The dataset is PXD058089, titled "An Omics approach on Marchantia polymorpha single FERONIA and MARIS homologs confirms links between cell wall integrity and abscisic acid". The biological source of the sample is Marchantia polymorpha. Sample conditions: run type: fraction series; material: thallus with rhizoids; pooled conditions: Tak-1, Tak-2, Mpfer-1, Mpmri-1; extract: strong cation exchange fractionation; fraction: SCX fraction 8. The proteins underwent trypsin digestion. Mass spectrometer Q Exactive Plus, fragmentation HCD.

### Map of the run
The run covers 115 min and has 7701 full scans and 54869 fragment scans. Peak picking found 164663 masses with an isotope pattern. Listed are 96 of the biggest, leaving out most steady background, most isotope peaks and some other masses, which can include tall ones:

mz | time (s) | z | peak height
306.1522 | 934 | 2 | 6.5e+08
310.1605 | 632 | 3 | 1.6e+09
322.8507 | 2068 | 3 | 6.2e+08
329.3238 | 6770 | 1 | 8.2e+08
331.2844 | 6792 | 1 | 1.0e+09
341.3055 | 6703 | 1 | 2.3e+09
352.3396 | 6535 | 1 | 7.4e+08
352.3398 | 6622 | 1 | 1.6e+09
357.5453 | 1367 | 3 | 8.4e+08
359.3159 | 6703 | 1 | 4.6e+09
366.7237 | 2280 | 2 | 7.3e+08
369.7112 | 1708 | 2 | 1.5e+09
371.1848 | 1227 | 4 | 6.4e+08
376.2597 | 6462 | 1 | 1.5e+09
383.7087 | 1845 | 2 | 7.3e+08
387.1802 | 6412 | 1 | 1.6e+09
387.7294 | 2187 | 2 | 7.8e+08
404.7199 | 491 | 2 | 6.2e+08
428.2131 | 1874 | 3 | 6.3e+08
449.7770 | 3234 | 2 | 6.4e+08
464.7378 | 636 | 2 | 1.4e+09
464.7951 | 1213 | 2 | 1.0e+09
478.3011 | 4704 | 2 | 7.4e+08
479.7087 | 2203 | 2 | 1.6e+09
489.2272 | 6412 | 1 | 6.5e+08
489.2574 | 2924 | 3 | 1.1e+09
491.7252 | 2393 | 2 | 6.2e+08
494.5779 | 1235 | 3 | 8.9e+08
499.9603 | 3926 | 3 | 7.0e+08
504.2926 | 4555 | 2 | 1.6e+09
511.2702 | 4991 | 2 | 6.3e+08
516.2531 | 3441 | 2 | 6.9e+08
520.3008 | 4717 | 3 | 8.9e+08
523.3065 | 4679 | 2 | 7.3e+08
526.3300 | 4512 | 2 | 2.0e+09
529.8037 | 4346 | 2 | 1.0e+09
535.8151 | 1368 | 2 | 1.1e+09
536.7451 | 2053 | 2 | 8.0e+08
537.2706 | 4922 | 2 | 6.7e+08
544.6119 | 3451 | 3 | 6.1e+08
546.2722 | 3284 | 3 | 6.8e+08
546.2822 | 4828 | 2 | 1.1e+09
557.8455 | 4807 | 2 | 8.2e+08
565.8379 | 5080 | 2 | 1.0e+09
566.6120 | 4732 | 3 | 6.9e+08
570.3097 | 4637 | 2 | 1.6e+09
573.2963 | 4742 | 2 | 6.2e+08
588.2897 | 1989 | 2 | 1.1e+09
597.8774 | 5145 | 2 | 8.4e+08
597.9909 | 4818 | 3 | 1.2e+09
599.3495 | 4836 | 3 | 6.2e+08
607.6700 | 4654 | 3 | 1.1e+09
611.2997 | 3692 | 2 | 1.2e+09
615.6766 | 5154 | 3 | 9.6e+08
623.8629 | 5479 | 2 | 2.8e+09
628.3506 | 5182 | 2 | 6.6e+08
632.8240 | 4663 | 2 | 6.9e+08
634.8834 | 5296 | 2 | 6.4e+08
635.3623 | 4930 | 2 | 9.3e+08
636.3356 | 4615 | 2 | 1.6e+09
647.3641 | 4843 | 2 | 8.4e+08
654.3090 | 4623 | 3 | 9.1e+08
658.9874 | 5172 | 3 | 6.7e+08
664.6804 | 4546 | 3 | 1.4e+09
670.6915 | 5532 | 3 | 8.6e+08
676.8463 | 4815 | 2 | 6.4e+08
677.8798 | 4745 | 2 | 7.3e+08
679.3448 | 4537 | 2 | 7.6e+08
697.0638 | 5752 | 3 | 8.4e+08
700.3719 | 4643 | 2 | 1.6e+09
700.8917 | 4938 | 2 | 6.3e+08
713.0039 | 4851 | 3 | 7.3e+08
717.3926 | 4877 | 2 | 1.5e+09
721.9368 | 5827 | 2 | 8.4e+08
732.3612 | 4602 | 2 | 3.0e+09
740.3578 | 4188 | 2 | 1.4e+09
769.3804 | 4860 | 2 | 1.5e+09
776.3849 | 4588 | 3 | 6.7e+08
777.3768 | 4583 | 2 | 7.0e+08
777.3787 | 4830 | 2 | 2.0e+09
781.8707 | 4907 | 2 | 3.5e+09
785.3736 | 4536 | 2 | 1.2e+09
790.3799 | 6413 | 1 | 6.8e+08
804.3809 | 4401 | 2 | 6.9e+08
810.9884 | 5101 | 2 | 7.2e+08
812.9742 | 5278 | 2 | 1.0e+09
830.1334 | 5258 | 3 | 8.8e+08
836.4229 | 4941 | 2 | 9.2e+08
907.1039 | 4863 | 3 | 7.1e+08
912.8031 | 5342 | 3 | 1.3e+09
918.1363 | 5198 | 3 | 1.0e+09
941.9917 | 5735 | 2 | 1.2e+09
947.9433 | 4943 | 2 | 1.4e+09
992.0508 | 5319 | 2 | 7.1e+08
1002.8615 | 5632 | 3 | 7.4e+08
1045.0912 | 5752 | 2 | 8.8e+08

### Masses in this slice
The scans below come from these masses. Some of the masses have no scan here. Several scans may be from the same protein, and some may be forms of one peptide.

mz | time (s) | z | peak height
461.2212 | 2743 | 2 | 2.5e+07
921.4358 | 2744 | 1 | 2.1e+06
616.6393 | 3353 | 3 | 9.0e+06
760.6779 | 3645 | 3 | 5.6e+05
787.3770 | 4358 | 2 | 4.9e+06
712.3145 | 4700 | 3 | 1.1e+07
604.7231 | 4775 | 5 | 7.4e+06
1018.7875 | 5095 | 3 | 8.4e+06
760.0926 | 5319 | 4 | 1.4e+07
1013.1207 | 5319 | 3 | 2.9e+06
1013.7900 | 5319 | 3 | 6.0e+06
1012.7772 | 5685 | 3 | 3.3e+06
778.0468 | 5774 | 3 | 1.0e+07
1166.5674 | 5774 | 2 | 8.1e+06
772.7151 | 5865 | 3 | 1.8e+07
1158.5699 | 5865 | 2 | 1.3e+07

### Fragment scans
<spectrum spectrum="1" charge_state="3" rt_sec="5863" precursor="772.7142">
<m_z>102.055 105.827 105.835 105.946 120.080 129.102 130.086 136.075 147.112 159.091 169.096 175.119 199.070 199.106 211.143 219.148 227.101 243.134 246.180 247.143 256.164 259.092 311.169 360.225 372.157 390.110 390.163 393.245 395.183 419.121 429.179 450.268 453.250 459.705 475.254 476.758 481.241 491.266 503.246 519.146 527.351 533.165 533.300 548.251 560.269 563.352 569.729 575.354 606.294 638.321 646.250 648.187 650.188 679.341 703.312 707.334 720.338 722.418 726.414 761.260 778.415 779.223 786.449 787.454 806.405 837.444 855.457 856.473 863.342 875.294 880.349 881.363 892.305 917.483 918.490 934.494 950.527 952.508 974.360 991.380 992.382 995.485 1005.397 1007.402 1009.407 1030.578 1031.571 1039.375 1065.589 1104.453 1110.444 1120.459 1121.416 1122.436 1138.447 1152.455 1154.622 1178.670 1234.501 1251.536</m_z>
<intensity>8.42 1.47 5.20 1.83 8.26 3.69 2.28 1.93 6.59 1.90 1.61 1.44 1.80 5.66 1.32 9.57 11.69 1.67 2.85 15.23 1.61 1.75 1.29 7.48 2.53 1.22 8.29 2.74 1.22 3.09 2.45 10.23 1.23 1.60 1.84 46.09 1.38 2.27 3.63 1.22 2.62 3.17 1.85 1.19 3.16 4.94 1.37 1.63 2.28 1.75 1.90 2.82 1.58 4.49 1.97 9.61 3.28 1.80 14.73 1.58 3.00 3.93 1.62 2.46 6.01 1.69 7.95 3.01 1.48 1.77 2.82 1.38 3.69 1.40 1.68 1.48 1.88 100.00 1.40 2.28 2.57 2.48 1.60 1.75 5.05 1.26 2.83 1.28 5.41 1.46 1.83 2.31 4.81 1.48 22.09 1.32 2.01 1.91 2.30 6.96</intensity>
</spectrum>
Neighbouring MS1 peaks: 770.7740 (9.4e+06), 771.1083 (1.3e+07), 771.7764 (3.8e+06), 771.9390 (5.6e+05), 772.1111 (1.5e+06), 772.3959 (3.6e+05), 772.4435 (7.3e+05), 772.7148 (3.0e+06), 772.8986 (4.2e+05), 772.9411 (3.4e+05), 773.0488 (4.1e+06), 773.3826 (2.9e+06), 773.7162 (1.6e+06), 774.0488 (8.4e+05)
Call: VFIMDNC[+57.0215]EELIPEYLGFVK
How sure: 99%
Ion assignments: 147.11 = y1+ +K, 246.18 = y2+ +V, 393.25 = y3+ +F, 450.27 = y4+ +G, 563.35 = y5+ +L, 726.41 = y6+ +Y, 855.46 = y7+ +E, 952.51 = y8+ +P, 476.76 = y8++, 1065.59 = y9+ +I, 533.30 = y9++, 1178.67 = y10+ +L, 247.14 = b2+ +VF, 360.23 = b3+ +I, 491.27 = b4+ +M, 606.29 = b5+ +D, 720.34 = b6+ +N, 1009.41 = b8+ +C[+57.0215]E, 1138.45 = b9+ +E, 1251.54 = b10+ +L, 129.10 = y1-H2O+, 130.09 = y1-NH3+, 837.44 = y7-H2O+, 934.49 = y8-H2O+, 703.31 = b6-NH3+, 863.34 = b7-NH3+, 992.38 = b8-NH3+, 1121.42 = b9-NH3+, 1234.50 = b10-NH3+, 219.15 = a2+, 199.11 = int(PE-CO), 211.14 = int(IP), 227.10 = int(PE), 259.09 = int(EE), 390.16 = int(PEY), 419.12 = int(C[+57.0215]EE), 481.24 = int(YLGF), 503.25 = int(IPEY), 519.15 = int(DNC[+57.0215]E), 533.17 = int(NC[+57.0215]EE), 560.27 = int(PEYLG), 102.06 = Imm-E, 120.08 = Imm-F, 136.08 = Imm-Y
Likely also present: ELM[+15.9949]GFLDFPFLAK (2+), giving 243.13 = b2+, 575.35 = y5+, 707.33 = b6+, 722.42 = y6+, 950.53 = y8+, 1154.62 = y10+

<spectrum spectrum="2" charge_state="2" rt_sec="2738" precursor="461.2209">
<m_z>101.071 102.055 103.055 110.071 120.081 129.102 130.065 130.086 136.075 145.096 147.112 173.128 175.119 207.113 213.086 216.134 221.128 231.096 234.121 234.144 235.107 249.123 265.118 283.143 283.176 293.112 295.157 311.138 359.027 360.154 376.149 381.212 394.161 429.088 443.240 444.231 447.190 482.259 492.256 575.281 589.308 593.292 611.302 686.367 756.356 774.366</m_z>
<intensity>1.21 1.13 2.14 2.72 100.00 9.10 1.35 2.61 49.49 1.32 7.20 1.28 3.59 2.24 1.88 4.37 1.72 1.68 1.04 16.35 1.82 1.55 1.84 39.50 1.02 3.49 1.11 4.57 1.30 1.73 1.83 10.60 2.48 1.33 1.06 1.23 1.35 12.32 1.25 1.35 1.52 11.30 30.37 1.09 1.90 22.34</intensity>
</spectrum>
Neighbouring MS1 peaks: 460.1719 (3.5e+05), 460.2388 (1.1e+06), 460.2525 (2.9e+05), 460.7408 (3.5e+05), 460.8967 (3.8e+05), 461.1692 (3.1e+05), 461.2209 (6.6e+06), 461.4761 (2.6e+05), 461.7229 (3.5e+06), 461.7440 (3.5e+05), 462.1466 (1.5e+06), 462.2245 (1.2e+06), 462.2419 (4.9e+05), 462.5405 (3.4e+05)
Call: FYETFSK
How sure: 99%
Ion assignments: 147.11 = y1+ +K, 234.14 = y2+ +S, 381.21 = y3+ +F, 482.26 = y4+ +T, 611.30 = y5+ +E, 774.37 = y6+ +Y, 311.14 = b2+ +FY, 129.10 = y1-H2O+, 130.09 = y1-NH3+, 216.13 = y2-H2O+, 593.29 = y5-H2O+, 756.36 = y6-H2O+, 283.14 = a2+, 207.11 = int(FS-CO), 213.09 = int(ET-H2O), 221.13 = int(TF-CO), 231.10 = int(ET), 235.11 = int(FS), 249.12 = int(TF), 265.12 = int(YE-CO), 293.11 = int(YE), 376.15 = int(YET-H2O), 394.16 = int(YET), 102.06 = Imm-E, 120.08 = Imm-F, 136.08 = Imm-Y

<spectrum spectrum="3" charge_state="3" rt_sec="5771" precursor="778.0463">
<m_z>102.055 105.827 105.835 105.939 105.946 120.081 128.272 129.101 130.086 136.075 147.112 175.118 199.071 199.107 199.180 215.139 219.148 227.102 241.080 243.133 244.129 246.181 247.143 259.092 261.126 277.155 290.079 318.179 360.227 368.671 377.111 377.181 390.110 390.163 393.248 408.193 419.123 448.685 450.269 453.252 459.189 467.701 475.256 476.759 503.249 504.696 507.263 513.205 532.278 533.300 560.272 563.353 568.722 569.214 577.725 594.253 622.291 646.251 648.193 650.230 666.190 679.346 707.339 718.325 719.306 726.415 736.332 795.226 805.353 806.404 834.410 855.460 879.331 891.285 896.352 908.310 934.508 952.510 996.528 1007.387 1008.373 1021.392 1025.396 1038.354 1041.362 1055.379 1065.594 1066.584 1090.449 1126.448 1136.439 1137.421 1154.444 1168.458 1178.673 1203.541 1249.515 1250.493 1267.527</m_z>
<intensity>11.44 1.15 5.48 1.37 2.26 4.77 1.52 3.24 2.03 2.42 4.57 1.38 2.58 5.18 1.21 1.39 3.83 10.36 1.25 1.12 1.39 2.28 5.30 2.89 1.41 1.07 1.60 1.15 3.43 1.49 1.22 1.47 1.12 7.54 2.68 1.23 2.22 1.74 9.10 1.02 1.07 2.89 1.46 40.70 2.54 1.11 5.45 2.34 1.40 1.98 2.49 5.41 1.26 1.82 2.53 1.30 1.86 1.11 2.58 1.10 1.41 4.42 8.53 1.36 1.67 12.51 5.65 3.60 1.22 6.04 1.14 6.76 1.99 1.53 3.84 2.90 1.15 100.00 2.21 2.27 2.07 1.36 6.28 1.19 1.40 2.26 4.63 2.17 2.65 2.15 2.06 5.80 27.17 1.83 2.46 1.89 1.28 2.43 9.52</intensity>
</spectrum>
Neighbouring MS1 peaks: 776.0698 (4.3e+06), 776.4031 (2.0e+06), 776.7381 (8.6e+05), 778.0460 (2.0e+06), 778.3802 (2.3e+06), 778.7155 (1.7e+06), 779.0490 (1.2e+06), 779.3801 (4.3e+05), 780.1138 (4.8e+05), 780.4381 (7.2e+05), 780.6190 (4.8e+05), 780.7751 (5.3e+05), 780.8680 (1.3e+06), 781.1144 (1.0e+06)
Relative to scan 1, the neutral mass is about 16.00 Da heavier. Shared peaks include scan 1's y5+, y6+, y7+, y8+, y8++, y9+, y9++ and y10+. Shifted by that mass: scan 1's b4+ to 507.26, b5+ to 622.29, b6+ to 736.33, b8+ to 1025.40, b9+ to 1154.44.
Call: VFIM[+15.9949]DNC[+57.0215]EELIPEYLGFVK
How sure: 99%
Ion assignments: 147.11 = y1+ +K, 246.18 = y2+ +V, 393.25 = y3+ +F, 450.27 = y4+ +G, 563.35 = y5+ +L, 726.42 = y6+ +Y, 855.46 = y7+ +E, 952.51 = y8+ +P, 476.76 = y8++, 1065.59 = y9+ +I, 533.30 = y9++, 1178.67 = y10+ +L, 247.14 = b2+ +VF, 360.23 = b3+ +I, 507.26 = b4+ +M[+15.9949], 622.29 = b5+ +D, 736.33 = b6+ +N, 896.35 = b7+ +C[+57.0215], 1025.40 = b8+ +E, 1154.44 = b9+ +E, 1267.53 = b10+ +L, 129.10 = y1-H2O+, 130.09 = y1-NH3+, 934.51 = y8-H2O+, 718.33 = b6-H2O+, 719.31 = b6-NH3+, 879.33 = b7-NH3+, 1007.39 = b8-H2O+, 1008.37 = b8-NH3+, 1090.45 = b9-CH4SO+, 1136.44 = b9-H2O+, 1137.42 = b9-NH3+, 1249.52 = b10-H2O+, 1250.49 = b10-NH3+, 219.15 = a2+, 1126.45 = a9+, 199.11 = int(PE-CO), 215.14 = int(EL-CO), 227.10 = int(PE), 241.08 = int(EE-H2O), 243.13 = int(EL), 259.09 = int(EE), 261.13 = int(IM[+15.9949]), 277.16 = int(YL), 290.08 = int(C[+57.0215]E), 318.18 = int(LGF), 377.11 = int(M[+15.9949]DN), 390.16 = int(PEY), 408.19 = int(FIM[+15.9949]), 419.12 = int(C[+57.0215]EE), 503.25 = int(IPEY), 560.27 = int(PEYLG), 707.34 = int(PEYLGF), 102.06 = Imm-E, 120.08 = Imm-F, 136.08 = Imm-Y

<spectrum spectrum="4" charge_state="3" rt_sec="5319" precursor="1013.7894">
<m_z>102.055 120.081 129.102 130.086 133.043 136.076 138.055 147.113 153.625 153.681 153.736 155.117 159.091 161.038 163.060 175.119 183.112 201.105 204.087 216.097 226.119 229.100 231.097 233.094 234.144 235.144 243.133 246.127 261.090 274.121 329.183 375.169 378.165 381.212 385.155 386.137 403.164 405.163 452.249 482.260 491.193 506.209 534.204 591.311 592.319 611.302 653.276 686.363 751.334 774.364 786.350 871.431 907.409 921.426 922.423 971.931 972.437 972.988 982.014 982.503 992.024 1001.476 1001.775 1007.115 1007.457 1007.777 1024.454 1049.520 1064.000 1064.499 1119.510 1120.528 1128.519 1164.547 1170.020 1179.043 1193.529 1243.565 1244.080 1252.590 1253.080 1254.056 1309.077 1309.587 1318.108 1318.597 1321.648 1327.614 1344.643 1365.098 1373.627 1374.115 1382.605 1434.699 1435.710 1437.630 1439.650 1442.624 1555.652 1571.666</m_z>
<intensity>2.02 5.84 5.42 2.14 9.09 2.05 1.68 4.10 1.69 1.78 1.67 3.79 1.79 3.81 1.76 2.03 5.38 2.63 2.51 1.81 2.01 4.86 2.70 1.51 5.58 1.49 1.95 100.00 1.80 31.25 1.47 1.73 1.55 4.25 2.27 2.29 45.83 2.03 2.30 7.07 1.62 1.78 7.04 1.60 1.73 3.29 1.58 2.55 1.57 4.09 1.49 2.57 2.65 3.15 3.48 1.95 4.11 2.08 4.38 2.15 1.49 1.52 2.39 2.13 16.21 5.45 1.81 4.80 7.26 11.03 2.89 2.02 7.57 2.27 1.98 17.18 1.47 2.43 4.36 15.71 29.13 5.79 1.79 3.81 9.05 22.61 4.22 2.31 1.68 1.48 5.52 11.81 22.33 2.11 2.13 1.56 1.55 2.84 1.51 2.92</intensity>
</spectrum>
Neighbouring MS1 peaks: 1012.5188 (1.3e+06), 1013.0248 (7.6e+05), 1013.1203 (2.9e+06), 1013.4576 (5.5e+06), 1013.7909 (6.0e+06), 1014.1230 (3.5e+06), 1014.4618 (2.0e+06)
Call: C[+57.0215]IEMFTEIAENKEDYDKFYETFSK at M+2
How sure: 99%
Ion assignments: 147.11 = y1+ +K, 234.14 = y2+ +S, 381.21 = y3+ +F, 482.26 = y4+ +T, 611.30 = y5+ +E, 774.36 = y6+ +Y, 921.43 = y7+ +F, 1049.52 = y8+ +K, 1164.55 = y9+ +D, 1327.61 = y10+ +Y, 1442.62 = y11+ +D, 1571.67 = y12+ +E, 786.35 = y12++, 907.41 = y14++ +NK, 971.93 = y15++ +E, 1007.46 = y16++ +A, 1064.00 = y17++ +I, 1128.52 = y18++ +E, 1179.04 = y19++ +T, 1252.59 = y20++ +F, 1318.11 = y21++ +M, 1382.61 = y22++ +E, 274.12 = b2+ +C[+57.0215]I, 403.16 = b3+ +E, 534.20 = b4+ +M, 1024.45 = b8+, 129.10 = y1-H2O+, 130.09 = y1-NH3+, 1309.59 = y10-H2O+, 1119.51 = y18-H2O++, 1170.02 = y19-H2O++, 1243.57 = y20-H2O++, 1244.08 = y20-NH3++, 1309.08 = y21-H2O++, 1373.63 = y22-H2O++, 1374.12 = y22-NH3++, 385.16 = b3-H2O+, 1437.63 = b23-NH3++, 133.04 = a1+, 246.13 = a2+, 375.17 = a3+, 506.21 = a4+, 1007.12 = precursor-H2O+++, 231.10 = int(TE), 233.09 = int(EM-CO), 243.13 = int(IE), 261.09 = int(EM), 378.17 = int(FTE), 102.06 = Imm-E, 120.08 = Imm-F, 136.08 = Imm-Y, 922.42 = y7+ isotope, 972.44 = y15++ isotope, 1064.50 = y17++ isotope

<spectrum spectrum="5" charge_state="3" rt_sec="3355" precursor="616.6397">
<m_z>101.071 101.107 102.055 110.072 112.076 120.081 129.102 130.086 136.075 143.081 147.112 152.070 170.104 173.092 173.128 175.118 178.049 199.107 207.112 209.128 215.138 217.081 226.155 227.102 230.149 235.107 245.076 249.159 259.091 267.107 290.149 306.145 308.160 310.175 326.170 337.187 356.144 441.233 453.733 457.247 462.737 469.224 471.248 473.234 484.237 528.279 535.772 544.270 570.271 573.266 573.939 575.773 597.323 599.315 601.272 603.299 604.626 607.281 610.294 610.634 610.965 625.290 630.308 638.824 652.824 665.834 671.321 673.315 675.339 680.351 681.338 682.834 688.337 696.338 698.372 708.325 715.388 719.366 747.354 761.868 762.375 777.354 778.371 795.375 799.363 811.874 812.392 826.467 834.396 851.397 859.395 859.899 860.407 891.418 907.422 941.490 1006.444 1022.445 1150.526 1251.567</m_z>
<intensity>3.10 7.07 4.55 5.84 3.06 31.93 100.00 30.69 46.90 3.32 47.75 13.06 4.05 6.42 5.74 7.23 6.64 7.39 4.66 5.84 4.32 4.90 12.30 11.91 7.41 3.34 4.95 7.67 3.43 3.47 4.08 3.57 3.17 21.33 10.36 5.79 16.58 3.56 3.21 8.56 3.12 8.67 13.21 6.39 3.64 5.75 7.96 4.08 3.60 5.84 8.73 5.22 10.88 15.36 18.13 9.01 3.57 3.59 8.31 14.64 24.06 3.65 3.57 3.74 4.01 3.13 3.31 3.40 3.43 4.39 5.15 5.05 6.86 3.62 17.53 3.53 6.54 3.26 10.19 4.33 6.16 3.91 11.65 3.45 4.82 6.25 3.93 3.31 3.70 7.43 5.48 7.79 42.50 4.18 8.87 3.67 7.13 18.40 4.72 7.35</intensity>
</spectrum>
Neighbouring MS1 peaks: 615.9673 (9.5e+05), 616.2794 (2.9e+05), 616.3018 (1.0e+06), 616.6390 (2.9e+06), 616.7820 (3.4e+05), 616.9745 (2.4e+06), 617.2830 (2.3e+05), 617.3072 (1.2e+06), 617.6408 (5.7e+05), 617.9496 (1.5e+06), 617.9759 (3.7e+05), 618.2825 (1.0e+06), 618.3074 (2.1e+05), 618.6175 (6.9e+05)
Call: none found

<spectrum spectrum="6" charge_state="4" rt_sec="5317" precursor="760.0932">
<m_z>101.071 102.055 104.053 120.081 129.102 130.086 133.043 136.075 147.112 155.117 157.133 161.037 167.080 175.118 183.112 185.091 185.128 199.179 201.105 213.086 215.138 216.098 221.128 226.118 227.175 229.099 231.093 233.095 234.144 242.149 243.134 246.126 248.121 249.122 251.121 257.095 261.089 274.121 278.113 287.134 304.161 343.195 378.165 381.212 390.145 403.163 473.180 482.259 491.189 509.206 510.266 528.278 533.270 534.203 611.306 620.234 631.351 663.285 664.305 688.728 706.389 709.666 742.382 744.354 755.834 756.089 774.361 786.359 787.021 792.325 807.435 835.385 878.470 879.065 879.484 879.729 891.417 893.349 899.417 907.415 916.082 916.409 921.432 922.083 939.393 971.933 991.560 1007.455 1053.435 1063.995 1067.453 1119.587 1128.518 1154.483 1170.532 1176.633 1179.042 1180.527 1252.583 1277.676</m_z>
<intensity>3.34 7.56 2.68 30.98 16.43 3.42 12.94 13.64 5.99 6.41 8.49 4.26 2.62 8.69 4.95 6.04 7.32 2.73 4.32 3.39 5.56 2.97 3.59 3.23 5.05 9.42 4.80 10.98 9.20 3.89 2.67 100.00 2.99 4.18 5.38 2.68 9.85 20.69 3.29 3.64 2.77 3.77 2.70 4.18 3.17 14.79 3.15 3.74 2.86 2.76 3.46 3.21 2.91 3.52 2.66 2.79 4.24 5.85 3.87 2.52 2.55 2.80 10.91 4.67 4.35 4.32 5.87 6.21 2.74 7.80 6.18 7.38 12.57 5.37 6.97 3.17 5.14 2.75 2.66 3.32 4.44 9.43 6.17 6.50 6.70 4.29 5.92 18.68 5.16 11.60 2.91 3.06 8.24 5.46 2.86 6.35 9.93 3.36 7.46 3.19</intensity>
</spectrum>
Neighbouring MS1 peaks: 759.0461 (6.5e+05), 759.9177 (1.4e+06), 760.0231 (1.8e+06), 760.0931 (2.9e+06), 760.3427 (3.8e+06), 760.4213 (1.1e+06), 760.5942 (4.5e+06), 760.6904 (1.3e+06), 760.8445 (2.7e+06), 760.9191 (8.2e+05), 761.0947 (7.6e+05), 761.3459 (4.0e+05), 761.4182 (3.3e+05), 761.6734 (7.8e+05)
Against scan 2, this peptide measures about 2115.92 Da heavier. Shared peaks include that scan's y1+, y2+, y3+, y4+, y5+ and y6+.
Call: C[+57.0215]IEMFTEIAENKEDYDKFYETFSK
How sure: 99%
Ion assignments: 147.11 = y1+ +K, 234.14 = y2+ +S, 381.21 = y3+ +F, 482.26 = y4+ +T, 611.31 = y5+ +E, 774.36 = y6+ +Y, 921.43 = y7+ +F, 664.31 = y10++ +YDK, 907.42 = y14++, 971.93 = y15++ +E, 1007.46 = y16++ +A, 1064.00 = y17++ +I, 709.67 = y17+++, 1128.52 = y18++ +E, 1179.04 = y19++ +T, 1252.58 = y20++ +F, 835.39 = y20+++, 879.07 = y21+++ +M, 922.08 = y22+++ +E, 274.12 = b2+ +C[+57.0215]I, 403.16 = b3+ +E, 534.20 = b4+ +M, 129.10 = y1-H2O+, 130.09 = y1-NH3+, 1170.53 = y19-NH3++, 893.35 = b7-H2O+, 133.04 = a1+, 246.13 = a2+, 755.83 = precursor-NH3++++, 157.13 = int(IA-CO), 185.13 = int(IA), 215.14 = int(IE-CO), 221.13 = int(FT-CO), 233.10 = int(EM-CO), 243.13 = int(IE), 249.12 = int(FT), 261.09 = int(EM), 378.17 = int(FTE), 509.21 = int(EMFT), 102.06 = Imm-E, 104.05 = Imm-M, 120.08 = Imm-F, 136.08 = Imm-Y, 756.09 = precursor-NH3++++ isotope
Likely also present: GAITGGAIATAAEFLR (2+), giving 175.12 = y1+, 242.15 = b3+, 343.20 = b4+, 528.28 = b7+, 706.39 = y6+, 807.44 = y7+, 878.47 = y8+, 991.56 = y9+, 1176.63 = y12+, 1277.68 = y13+

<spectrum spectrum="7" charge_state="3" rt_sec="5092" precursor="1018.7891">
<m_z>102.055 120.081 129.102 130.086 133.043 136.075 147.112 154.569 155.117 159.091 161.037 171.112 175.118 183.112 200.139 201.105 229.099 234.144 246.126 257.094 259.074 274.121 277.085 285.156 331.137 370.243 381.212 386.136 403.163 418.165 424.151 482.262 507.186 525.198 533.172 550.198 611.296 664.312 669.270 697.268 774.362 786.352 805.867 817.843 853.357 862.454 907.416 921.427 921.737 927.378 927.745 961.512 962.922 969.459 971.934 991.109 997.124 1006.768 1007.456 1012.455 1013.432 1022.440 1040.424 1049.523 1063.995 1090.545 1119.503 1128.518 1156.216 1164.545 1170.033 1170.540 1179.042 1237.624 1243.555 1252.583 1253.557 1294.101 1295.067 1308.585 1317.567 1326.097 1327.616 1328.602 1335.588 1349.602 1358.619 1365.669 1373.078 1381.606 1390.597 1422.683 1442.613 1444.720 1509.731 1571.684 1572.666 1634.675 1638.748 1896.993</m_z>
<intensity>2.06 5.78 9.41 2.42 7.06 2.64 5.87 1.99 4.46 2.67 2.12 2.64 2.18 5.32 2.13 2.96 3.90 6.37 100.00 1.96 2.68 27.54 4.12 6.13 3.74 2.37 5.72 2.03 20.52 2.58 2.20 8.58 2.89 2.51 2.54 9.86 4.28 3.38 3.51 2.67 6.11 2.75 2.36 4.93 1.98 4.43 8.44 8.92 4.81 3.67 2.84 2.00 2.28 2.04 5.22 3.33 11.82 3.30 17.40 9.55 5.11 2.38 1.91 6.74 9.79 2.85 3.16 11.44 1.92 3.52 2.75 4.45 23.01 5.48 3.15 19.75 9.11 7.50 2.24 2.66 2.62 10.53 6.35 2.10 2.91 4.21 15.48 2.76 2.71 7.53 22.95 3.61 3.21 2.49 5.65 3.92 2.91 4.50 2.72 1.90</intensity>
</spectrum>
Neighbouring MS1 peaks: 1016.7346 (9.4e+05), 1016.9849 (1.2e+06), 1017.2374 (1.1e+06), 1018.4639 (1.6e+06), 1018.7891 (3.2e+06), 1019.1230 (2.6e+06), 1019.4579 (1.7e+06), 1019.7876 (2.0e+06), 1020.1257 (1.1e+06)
Call: C[+57.0215]IEM[+15.9949]FTEIAENKEDYDKFYETFSK at M+1
How sure: 99%
Ion assignments: 147.11 = y1+ +K, 234.14 = y2+ +S, 381.21 = y3+ +F, 482.26 = y4+ +T, 611.30 = y5+ +E, 774.36 = y6+ +Y, 921.43 = y7+ +F, 1049.52 = y8+ +K, 1164.55 = y9+ +D, 1327.62 = y10+ +Y, 664.31 = y10++, 1571.68 = y12+ +ED, 786.35 = y12++, 907.42 = y14++ +NK, 971.93 = y15++ +E, 1007.46 = y16++ +A, 1064.00 = y17++ +I, 1128.52 = y18++ +E, 1179.04 = y19++ +T, 1252.58 = y20++ +F, 1326.10 = y21++ +M[+15.9949], 274.12 = b2+ +C[+57.0215]I, 403.16 = b3+ +E, 550.20 = b4+ +M[+15.9949], 697.27 = b5+ +F, 129.10 = y1-H2O+, 130.09 = y1-NH3+, 962.92 = y15-H2O++, 1119.50 = y18-H2O++, 1170.03 = y19-H2O++, 1294.10 = y21-CH4SO++, 1317.57 = y21-NH3++, 1381.61 = y22-H2O++, 133.04 = a1+, 246.13 = a2+, 669.27 = a5+, 1012.46 = precursor-H2O+++, 259.07 = int(EM[+15.9949]-H2O), 277.09 = int(EM[+15.9949]), 424.15 = int(EM[+15.9949]F), 525.20 = int(EM[+15.9949]FT), 102.06 = Imm-E, 120.08 = Imm-F, 136.08 = Imm-Y, 1170.54 = y19-H2O++ isotope

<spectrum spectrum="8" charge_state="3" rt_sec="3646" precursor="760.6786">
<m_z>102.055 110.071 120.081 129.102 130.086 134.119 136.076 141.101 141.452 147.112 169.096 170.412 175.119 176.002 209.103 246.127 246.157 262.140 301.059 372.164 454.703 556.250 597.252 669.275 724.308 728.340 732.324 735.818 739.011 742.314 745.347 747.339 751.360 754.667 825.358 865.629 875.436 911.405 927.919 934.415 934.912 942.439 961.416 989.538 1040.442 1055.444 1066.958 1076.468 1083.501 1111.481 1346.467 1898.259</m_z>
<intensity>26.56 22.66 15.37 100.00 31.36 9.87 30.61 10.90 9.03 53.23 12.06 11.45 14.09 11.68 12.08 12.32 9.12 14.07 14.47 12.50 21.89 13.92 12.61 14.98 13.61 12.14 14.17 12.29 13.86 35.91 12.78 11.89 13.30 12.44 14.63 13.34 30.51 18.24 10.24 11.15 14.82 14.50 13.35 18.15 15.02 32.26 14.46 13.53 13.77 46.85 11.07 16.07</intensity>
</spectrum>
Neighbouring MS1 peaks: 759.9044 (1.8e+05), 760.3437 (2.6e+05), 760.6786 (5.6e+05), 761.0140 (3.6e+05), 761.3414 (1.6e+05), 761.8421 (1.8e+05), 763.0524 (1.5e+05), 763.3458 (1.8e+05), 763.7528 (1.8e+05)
Call: KC[+57.0215]IEM[+15.9949]FTEIAENKEDYDK at M+1
How sure: 99%
Ion assignments: 147.11 = y1+ +K, 262.14 = y2+ +D, 669.28 = y5+ +EDY, 911.41 = y7+ +NK, 1040.44 = y8+ +E, 1111.48 = y9+ +A, 556.25 = y9++, 825.36 = b6+, 1055.44 = b8+ +TE, 927.92 = b15++, 1066.96 = b17++ +YD, 129.10 = y1-H2O+, 130.09 = y1-NH3+, 454.70 = b7-H2O++, 739.01 = precursor-CH4SO+++, 754.67 = precursor-NH3+++, 102.06 = Imm-E, 120.08 = Imm-F, 136.08 = Imm-Y

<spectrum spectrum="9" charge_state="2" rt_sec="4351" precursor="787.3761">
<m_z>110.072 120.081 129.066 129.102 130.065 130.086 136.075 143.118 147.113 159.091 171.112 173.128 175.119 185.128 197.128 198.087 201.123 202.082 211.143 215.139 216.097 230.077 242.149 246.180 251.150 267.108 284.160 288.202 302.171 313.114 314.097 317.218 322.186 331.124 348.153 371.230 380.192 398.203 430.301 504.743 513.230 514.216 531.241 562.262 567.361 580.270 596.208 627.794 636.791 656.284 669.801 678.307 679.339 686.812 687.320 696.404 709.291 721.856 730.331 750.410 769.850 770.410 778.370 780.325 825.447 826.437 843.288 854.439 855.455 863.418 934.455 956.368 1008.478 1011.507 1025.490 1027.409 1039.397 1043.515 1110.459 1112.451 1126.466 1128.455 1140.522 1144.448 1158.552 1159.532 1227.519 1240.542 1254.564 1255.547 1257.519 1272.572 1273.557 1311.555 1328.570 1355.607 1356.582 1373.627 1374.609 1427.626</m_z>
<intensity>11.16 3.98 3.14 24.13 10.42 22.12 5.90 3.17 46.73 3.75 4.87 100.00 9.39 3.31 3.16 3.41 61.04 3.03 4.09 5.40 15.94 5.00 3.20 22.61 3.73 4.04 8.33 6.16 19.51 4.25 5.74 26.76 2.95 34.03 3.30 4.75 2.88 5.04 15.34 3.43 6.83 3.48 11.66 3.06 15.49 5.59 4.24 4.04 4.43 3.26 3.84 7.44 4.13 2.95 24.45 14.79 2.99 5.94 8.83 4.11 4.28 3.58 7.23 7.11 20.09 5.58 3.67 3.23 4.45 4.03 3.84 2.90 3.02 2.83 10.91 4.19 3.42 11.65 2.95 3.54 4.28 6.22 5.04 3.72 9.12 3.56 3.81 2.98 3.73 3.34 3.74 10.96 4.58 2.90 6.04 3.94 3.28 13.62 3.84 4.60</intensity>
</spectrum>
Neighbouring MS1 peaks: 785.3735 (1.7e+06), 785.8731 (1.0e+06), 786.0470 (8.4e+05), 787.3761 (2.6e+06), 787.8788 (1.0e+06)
Call: SLTNDW[+31.9898]EEHLAVK
How sure: 90%
Ion assignments: 147.11 = y1+ +K, 246.18 = y2+ +V, 317.22 = y3+ +A, 430.30 = y4+ +L, 567.36 = y5+ +H, 696.40 = y6+ +E, 825.45 = y7+ +E, 1043.52 = y8+ +W[+31.9898], 1158.55 = y9+ +D, 1272.57 = y10+ +N, 636.79 = y10++, 1373.63 = y11+ +T, 687.32 = y11++, 201.12 = b2+ +SL, 302.17 = b3+ +T, 531.24 = b5+ +ND, 1144.45 = b9+, 1257.52 = b10+ +L, 1328.57 = b11+ +A, 1427.63 = b12+ +V, 129.10 = y1-H2O+, 130.09 = y1-NH3+, 1025.49 = y8-H2O+, 1140.52 = y9-H2O+, 1254.56 = y10-H2O+, 1255.55 = y10-NH3+, 627.79 = y10-H2O++, 1355.61 = y11-H2O+, 678.31 = y11-H2O++, 284.16 = b3-H2O+, 398.20 = b4-H2O+, 513.23 = b5-H2O+, 514.22 = b5-NH3+, 1311.56 = b11-NH3+, 656.28 = b11-NH3++, 173.13 = a2+, 778.37 = precursor-H2O++, 143.12 = int(AV-CO), 171.11 = int(AV), 185.13 = int(LA), 197.13 = int(LT-H2O), 198.09 = int(TN-H2O), 202.08 = int(ND-CO), 215.14 = int(LT), 216.10 = int(TN), 230.08 = int(ND), 251.15 = int(HL), 267.11 = int(EH), 313.11 = int(TND-H2O), 322.19 = int(HLA), 331.12 = int(TND), 380.19 = int(EHL), 110.07 = Imm-H, 159.09 = Imm-W

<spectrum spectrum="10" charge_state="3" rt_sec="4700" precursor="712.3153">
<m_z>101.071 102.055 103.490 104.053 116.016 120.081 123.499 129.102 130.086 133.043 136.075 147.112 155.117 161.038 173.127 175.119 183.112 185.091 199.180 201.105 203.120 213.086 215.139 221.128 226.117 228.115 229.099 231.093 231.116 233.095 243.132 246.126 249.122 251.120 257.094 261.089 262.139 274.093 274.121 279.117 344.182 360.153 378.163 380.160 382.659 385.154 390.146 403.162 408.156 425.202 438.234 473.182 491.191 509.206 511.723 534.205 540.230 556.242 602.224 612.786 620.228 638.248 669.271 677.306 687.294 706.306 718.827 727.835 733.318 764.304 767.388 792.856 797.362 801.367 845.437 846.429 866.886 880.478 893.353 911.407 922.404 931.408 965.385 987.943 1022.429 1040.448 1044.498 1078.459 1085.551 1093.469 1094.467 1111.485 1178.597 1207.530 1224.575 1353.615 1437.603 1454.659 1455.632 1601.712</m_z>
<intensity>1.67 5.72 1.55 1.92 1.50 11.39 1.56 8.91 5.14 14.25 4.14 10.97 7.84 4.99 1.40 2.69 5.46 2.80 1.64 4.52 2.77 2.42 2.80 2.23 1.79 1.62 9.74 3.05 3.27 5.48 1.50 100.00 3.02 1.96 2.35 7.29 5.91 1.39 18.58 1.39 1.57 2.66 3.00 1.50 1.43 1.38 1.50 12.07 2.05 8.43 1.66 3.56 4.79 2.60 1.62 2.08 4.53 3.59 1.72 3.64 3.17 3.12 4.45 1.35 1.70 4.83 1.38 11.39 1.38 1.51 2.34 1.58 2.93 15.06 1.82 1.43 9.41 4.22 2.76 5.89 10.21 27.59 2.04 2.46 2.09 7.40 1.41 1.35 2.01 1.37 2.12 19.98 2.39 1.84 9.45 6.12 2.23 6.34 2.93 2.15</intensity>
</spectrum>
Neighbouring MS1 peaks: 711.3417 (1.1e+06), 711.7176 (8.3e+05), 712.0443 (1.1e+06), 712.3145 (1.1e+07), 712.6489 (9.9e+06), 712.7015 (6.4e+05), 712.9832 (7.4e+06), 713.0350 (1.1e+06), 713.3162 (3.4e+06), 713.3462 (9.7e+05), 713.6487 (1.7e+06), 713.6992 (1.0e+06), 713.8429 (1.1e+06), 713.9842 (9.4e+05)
Relative to scan 6, this peptide measures about 902.42 Da lighter. Shared peaks include that scan's b2+, b3+, b4+ and y1+. Moved by the same mass, divided by the ion's charge: that scan's y16++ to 556.24 (y9++ here), y17++ to 612.79 (y10++ here), y18++ to 677.31 (y11++ here), y19++ to 727.84 (y12++ here), y20++ to 801.37 (y13++ here).
Call: C[+57.0215]IEMFTEIAENKEDYDK
How sure: 99%
Ion assignments: 147.11 = y1+ +K, 262.14 = y2+ +D, 425.20 = y3+ +Y, 540.23 = y4+ +D, 669.27 = y5+ +E, 797.36 = y6+ +K, 911.41 = y7+ +N, 1040.45 = y8+ +E, 1111.49 = y9+ +A, 556.24 = y9++, 1224.58 = y10+ +I, 612.79 = y10++, 1353.62 = y11+ +E, 677.31 = y11++, 1454.66 = y12+ +T, 727.84 = y12++, 1601.71 = y13+ +F, 801.37 = y13++, 866.89 = y14++ +M, 931.41 = y15++ +E, 987.94 = y16++ +I, 274.12 = b2+ +C[+57.0215]I, 403.16 = b3+ +E, 534.21 = b4+ +M, 129.10 = y1-H2O+, 130.09 = y1-NH3+, 1022.43 = y8-H2O+, 511.72 = y8-H2O++, 1093.47 = y9-H2O+, 1094.47 = y9-NH3+, 718.83 = y12-H2O++, 792.86 = y13-NH3++, 922.40 = y15-H2O++, 385.15 = b3-H2O+, 764.30 = b6-H2O+, 893.35 = b7-H2O+, 133.04 = a1+, 246.13 = a2+, 706.31 = precursor-H2O+++, 215.14 = int(IE-CO), 221.13 = int(FT-CO), 233.10 = int(EM-CO), 243.13 = int(IE), 249.12 = int(FT), 251.12 = int(MF-CO), 261.09 = int(EM), 279.12 = int(MF), 344.18 = int(TEI), 360.15 = int(FTE-H2O), 378.16 = int(FTE), 380.16 = int(MFT), 390.15 = int(EMF-H2O), 408.16 = int(EMF), 509.21 = int(EMFT), 102.06 = Imm-E, 104.05 = Imm-M, 120.08 = Imm-F, 136.08 = Imm-Y

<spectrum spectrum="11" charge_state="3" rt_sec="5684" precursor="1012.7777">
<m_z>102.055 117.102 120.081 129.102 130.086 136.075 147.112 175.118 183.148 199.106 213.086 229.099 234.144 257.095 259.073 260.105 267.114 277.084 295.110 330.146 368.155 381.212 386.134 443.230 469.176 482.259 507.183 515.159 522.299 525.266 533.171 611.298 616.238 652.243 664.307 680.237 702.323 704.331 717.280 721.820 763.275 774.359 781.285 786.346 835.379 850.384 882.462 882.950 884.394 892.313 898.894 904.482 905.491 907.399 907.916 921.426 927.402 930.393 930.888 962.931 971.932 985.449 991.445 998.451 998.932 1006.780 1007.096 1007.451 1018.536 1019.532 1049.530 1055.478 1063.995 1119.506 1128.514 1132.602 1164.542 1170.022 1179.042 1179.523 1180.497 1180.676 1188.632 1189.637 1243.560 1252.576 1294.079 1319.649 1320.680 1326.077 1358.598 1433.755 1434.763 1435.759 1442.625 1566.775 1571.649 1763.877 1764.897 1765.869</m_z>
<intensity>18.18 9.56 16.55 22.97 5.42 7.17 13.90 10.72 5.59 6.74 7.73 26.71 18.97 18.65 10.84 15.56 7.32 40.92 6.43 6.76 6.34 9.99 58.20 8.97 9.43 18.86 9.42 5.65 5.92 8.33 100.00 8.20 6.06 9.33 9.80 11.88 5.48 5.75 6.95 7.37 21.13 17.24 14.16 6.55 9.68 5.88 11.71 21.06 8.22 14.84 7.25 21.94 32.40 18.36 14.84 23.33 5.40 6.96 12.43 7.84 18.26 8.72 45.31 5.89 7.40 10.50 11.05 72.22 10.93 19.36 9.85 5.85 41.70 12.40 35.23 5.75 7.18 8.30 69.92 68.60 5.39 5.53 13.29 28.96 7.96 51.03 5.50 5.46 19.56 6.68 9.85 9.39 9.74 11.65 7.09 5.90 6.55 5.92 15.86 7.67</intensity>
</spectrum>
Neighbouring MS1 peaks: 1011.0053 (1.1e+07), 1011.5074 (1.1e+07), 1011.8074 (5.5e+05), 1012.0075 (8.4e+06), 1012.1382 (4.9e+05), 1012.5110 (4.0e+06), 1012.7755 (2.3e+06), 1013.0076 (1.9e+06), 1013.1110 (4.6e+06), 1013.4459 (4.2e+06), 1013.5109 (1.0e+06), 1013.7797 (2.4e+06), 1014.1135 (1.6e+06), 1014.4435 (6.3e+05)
Relative to scan 6, the neutral mass is about 1.03 Da lighter. Shared peaks include scan 6's y10++, y14++, y15++, y16++, y17++, y18++, y19++ and y20++. Shifted by that mass: scan 6's b4+ to 533.17.
Call: C[+39.9949]IEM[+15.9949]FTEIAENKEDYDKFYETFSK
How sure: 75%
Other contenders: other (25%)
Ion assignments: 147.11 = y1+ +K, 234.14 = y2+ +S, 381.21 = y3+ +F, 482.26 = y4+ +T, 611.30 = y5+ +E, 774.36 = y6+ +Y, 921.43 = y7+ +F, 1049.53 = y8+ +K, 525.27 = y8++, 1164.54 = y9+ +D, 664.31 = y10++ +Y, 1442.63 = y11+ +D, 721.82 = y11++, 786.35 = y12++ +E, 850.38 = y13++ +K, 907.40 = y14++ +N, 971.93 = y15++ +E, 1007.45 = y16++ +A, 1064.00 = y17++ +I, 1128.51 = y18++ +E, 1179.04 = y19++ +T, 1252.58 = y20++ +F, 1326.08 = y21++ +M[+15.9949], 884.39 = y21+++, 927.40 = y22+++ +E, 257.10 = b2+ +C[+39.9949]I, 386.13 = b3+ +E, 533.17 = b4+ +M[+15.9949], 680.24 = b5+ +F, 781.29 = b6+ +T, 129.10 = y1-H2O+, 130.09 = y1-NH3+, 898.89 = y14-NH3++, 962.93 = y15-H2O++, 998.45 = y16-H2O++, 998.93 = y16-NH3++, 1055.48 = y17-NH3++, 1119.51 = y18-H2O++, 1170.02 = y19-H2O++, 1243.56 = y20-H2O++, 469.18 = b4-CH4SO+, 515.16 = b4-H2O+, 616.24 = b5-CH4SO+, 763.28 = b6-H2O+, 892.31 = b7-H2O+, 229.10 = a2+, 652.24 = a5+, 991.45 = precursor-CH4SO+++, 1006.78 = precursor-H2O+++, 1007.10 = precursor-NH3+++, 259.07 = int(EM[+15.9949]-H2O), 267.11 = int(M[+15.9949]F-CO), 277.08 = int(EM[+15.9949]), 295.11 = int(M[+15.9949]F), 102.06 = Imm-E, 120.08 = Imm-F, 136.08 = Imm-Y

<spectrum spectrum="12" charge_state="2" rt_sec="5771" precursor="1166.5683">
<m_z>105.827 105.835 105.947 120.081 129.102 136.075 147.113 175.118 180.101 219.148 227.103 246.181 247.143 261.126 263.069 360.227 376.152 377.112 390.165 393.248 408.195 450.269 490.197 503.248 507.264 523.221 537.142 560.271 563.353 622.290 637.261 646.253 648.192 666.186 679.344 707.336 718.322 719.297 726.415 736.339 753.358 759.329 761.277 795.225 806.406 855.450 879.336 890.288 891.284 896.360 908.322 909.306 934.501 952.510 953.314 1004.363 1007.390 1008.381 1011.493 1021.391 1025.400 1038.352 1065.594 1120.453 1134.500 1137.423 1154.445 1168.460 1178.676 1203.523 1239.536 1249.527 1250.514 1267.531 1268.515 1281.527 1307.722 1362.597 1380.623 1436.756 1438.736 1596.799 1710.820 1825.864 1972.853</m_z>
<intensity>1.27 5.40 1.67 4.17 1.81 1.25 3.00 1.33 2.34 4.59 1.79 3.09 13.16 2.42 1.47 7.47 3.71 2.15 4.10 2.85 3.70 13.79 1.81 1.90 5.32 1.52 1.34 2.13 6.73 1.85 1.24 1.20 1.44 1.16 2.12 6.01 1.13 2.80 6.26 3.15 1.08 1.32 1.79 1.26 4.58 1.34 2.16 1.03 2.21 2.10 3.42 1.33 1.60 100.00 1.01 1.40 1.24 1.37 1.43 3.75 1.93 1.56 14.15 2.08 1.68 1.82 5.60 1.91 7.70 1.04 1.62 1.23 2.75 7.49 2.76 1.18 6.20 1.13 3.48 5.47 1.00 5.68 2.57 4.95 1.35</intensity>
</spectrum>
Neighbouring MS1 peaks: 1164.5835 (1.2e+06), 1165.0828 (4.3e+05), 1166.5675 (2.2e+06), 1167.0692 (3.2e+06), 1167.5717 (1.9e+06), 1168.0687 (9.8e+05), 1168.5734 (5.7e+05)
Same neutral mass as scan 3, in a different charge state and at about the same time. The peaks in common include that scan's y3+, y4+, y5+, y6+, y7+, y8+, y9+ and y10+.
Call: VFIM[+15.9949]DNC[+57.0215]EELIPEYLGFVK
How sure: 99%
Ion assignments: 147.11 = y1+ +K, 246.18 = y2+ +V, 393.25 = y3+ +F, 450.27 = y4+ +G, 563.35 = y5+ +L, 726.42 = y6+ +Y, 855.45 = y7+ +E, 952.51 = y8+ +P, 1065.59 = y9+ +I, 1178.68 = y10+ +L, 1307.72 = y11+ +E, 1436.76 = y12+ +E, 1596.80 = y13+ +C[+57.0215], 1710.82 = y14+ +N, 1825.86 = y15+ +D, 247.14 = b2+ +VF, 360.23 = b3+ +I, 507.26 = b4+ +M[+15.9949], 622.29 = b5+ +D, 896.36 = b7+ +NC[+57.0215], 1025.40 = b8+ +E, 1154.45 = b9+ +E, 1267.53 = b10+ +L, 1380.62 = b11+ +I, 129.10 = y1-H2O+, 934.50 = y8-H2O+, 718.32 = b6-H2O+, 719.30 = b6-NH3+, 879.34 = b7-NH3+, 1007.39 = b8-H2O+, 1008.38 = b8-NH3+, 1137.42 = b9-NH3+, 1203.52 = b10-CH4SO+, 1249.53 = b10-H2O+, 1250.51 = b10-NH3+, 1362.60 = b11-H2O+, 219.15 = a2+, 1239.54 = a10+, 227.10 = int(PE), 261.13 = int(IM[+15.9949]), 263.07 = int(M[+15.9949]D), 376.15 = int(IM[+15.9949]D), 377.11 = int(M[+15.9949]DN), 390.17 = int(PEY), 408.20 = int(FIM[+15.9949]), 490.20 = int(IM[+15.9949]DN), 503.25 = int(IPEY), 523.22 = int(FIM[+15.9949]D), 537.14 = int(M[+15.9949]DNC[+57.0215]), 560.27 = int(PEYLG), 707.34 = int(PEYLGF), 120.08 = Imm-F, 136.08 = Imm-Y

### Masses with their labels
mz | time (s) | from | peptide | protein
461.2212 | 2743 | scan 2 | FYETFSK | Histidine kinase/HSP90-like ATPase domain-containing protein (A0A176WK91)
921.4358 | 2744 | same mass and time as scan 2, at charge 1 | FYETFSK | Histidine kinase/HSP90-like ATPase domain-containing protein (A0A176WK91)
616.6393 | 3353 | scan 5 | unknown | -
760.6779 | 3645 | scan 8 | KC[+57.0215]IEM[+15.9949]FTEIAENKEDYDK at M+1 | Histidine kinase/HSP90-like ATPase domain-containing protein (A0A176WK91)
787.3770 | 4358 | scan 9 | SLTNDW[+31.9898]EEHLAVK | Histidine kinase/HSP90-like ATPase domain-containing protein (A0A176WK91)
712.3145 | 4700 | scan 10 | C[+57.0215]IEMFTEIAENKEDYDK | Histidine kinase/HSP90-like ATPase domain-containing protein (A0A176WK91)
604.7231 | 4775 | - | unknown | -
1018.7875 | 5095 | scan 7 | C[+57.0215]IEM[+15.9949]FTEIAENKEDYDKFYETFSK at M+1 | Histidine kinase/HSP90-like ATPase domain-containing protein (A0A176WK91)
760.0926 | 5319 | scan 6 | C[+57.0215]IEMFTEIAENKEDYDKFYETFSK | Histidine kinase/HSP90-like ATPase domain-containing protein (A0A176WK91)
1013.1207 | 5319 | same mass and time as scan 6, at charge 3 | C[+57.0215]IEMFTEIAENKEDYDKFYETFSK | Histidine kinase/HSP90-like ATPase domain-containing protein (A0A176WK91)
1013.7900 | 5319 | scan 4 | C[+57.0215]IEMFTEIAENKEDYDKFYETFSK at M+2 | Histidine kinase/HSP90-like ATPase domain-containing protein (A0A176WK91)
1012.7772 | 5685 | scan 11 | C[+39.9949]IEM[+15.9949]FTEIAENKEDYDKFYETFSK (uncertain) | Histidine kinase/HSP90-like ATPase domain-containing protein (A0A176WK91), if the peptide is right
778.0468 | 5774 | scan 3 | VFIM[+15.9949]DNC[+57.0215]EELIPEYLGFVK | Histidine kinase/HSP90-like ATPase domain-containing protein (A0A176WK91)
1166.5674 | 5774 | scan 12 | VFIM[+15.9949]DNC[+57.0215]EELIPEYLGFVK | Histidine kinase/HSP90-like ATPase domain-containing protein (A0A176WK91)
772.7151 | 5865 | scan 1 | VFIMDNC[+57.0215]EELIPEYLGFVK | Histidine kinase/HSP90-like ATPase domain-containing protein (A0A176WK91)
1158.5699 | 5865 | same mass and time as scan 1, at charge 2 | VFIMDNC[+57.0215]EELIPEYLGFVK | Histidine kinase/HSP90-like ATPase domain-containing protein (A0A176WK91)

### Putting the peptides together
- Scans 1, 2, 3, 4, 6, 7, 8, 9, 10 and 12: 6 peptides of Histidine kinase/HSP90-like ATPase domain-containing protein (AXG93_4689s1050, A0A176WK91). These scans cover residues 290-302, 343-361 and 394-418 of its 703 residues. Scan 11 may belong here too.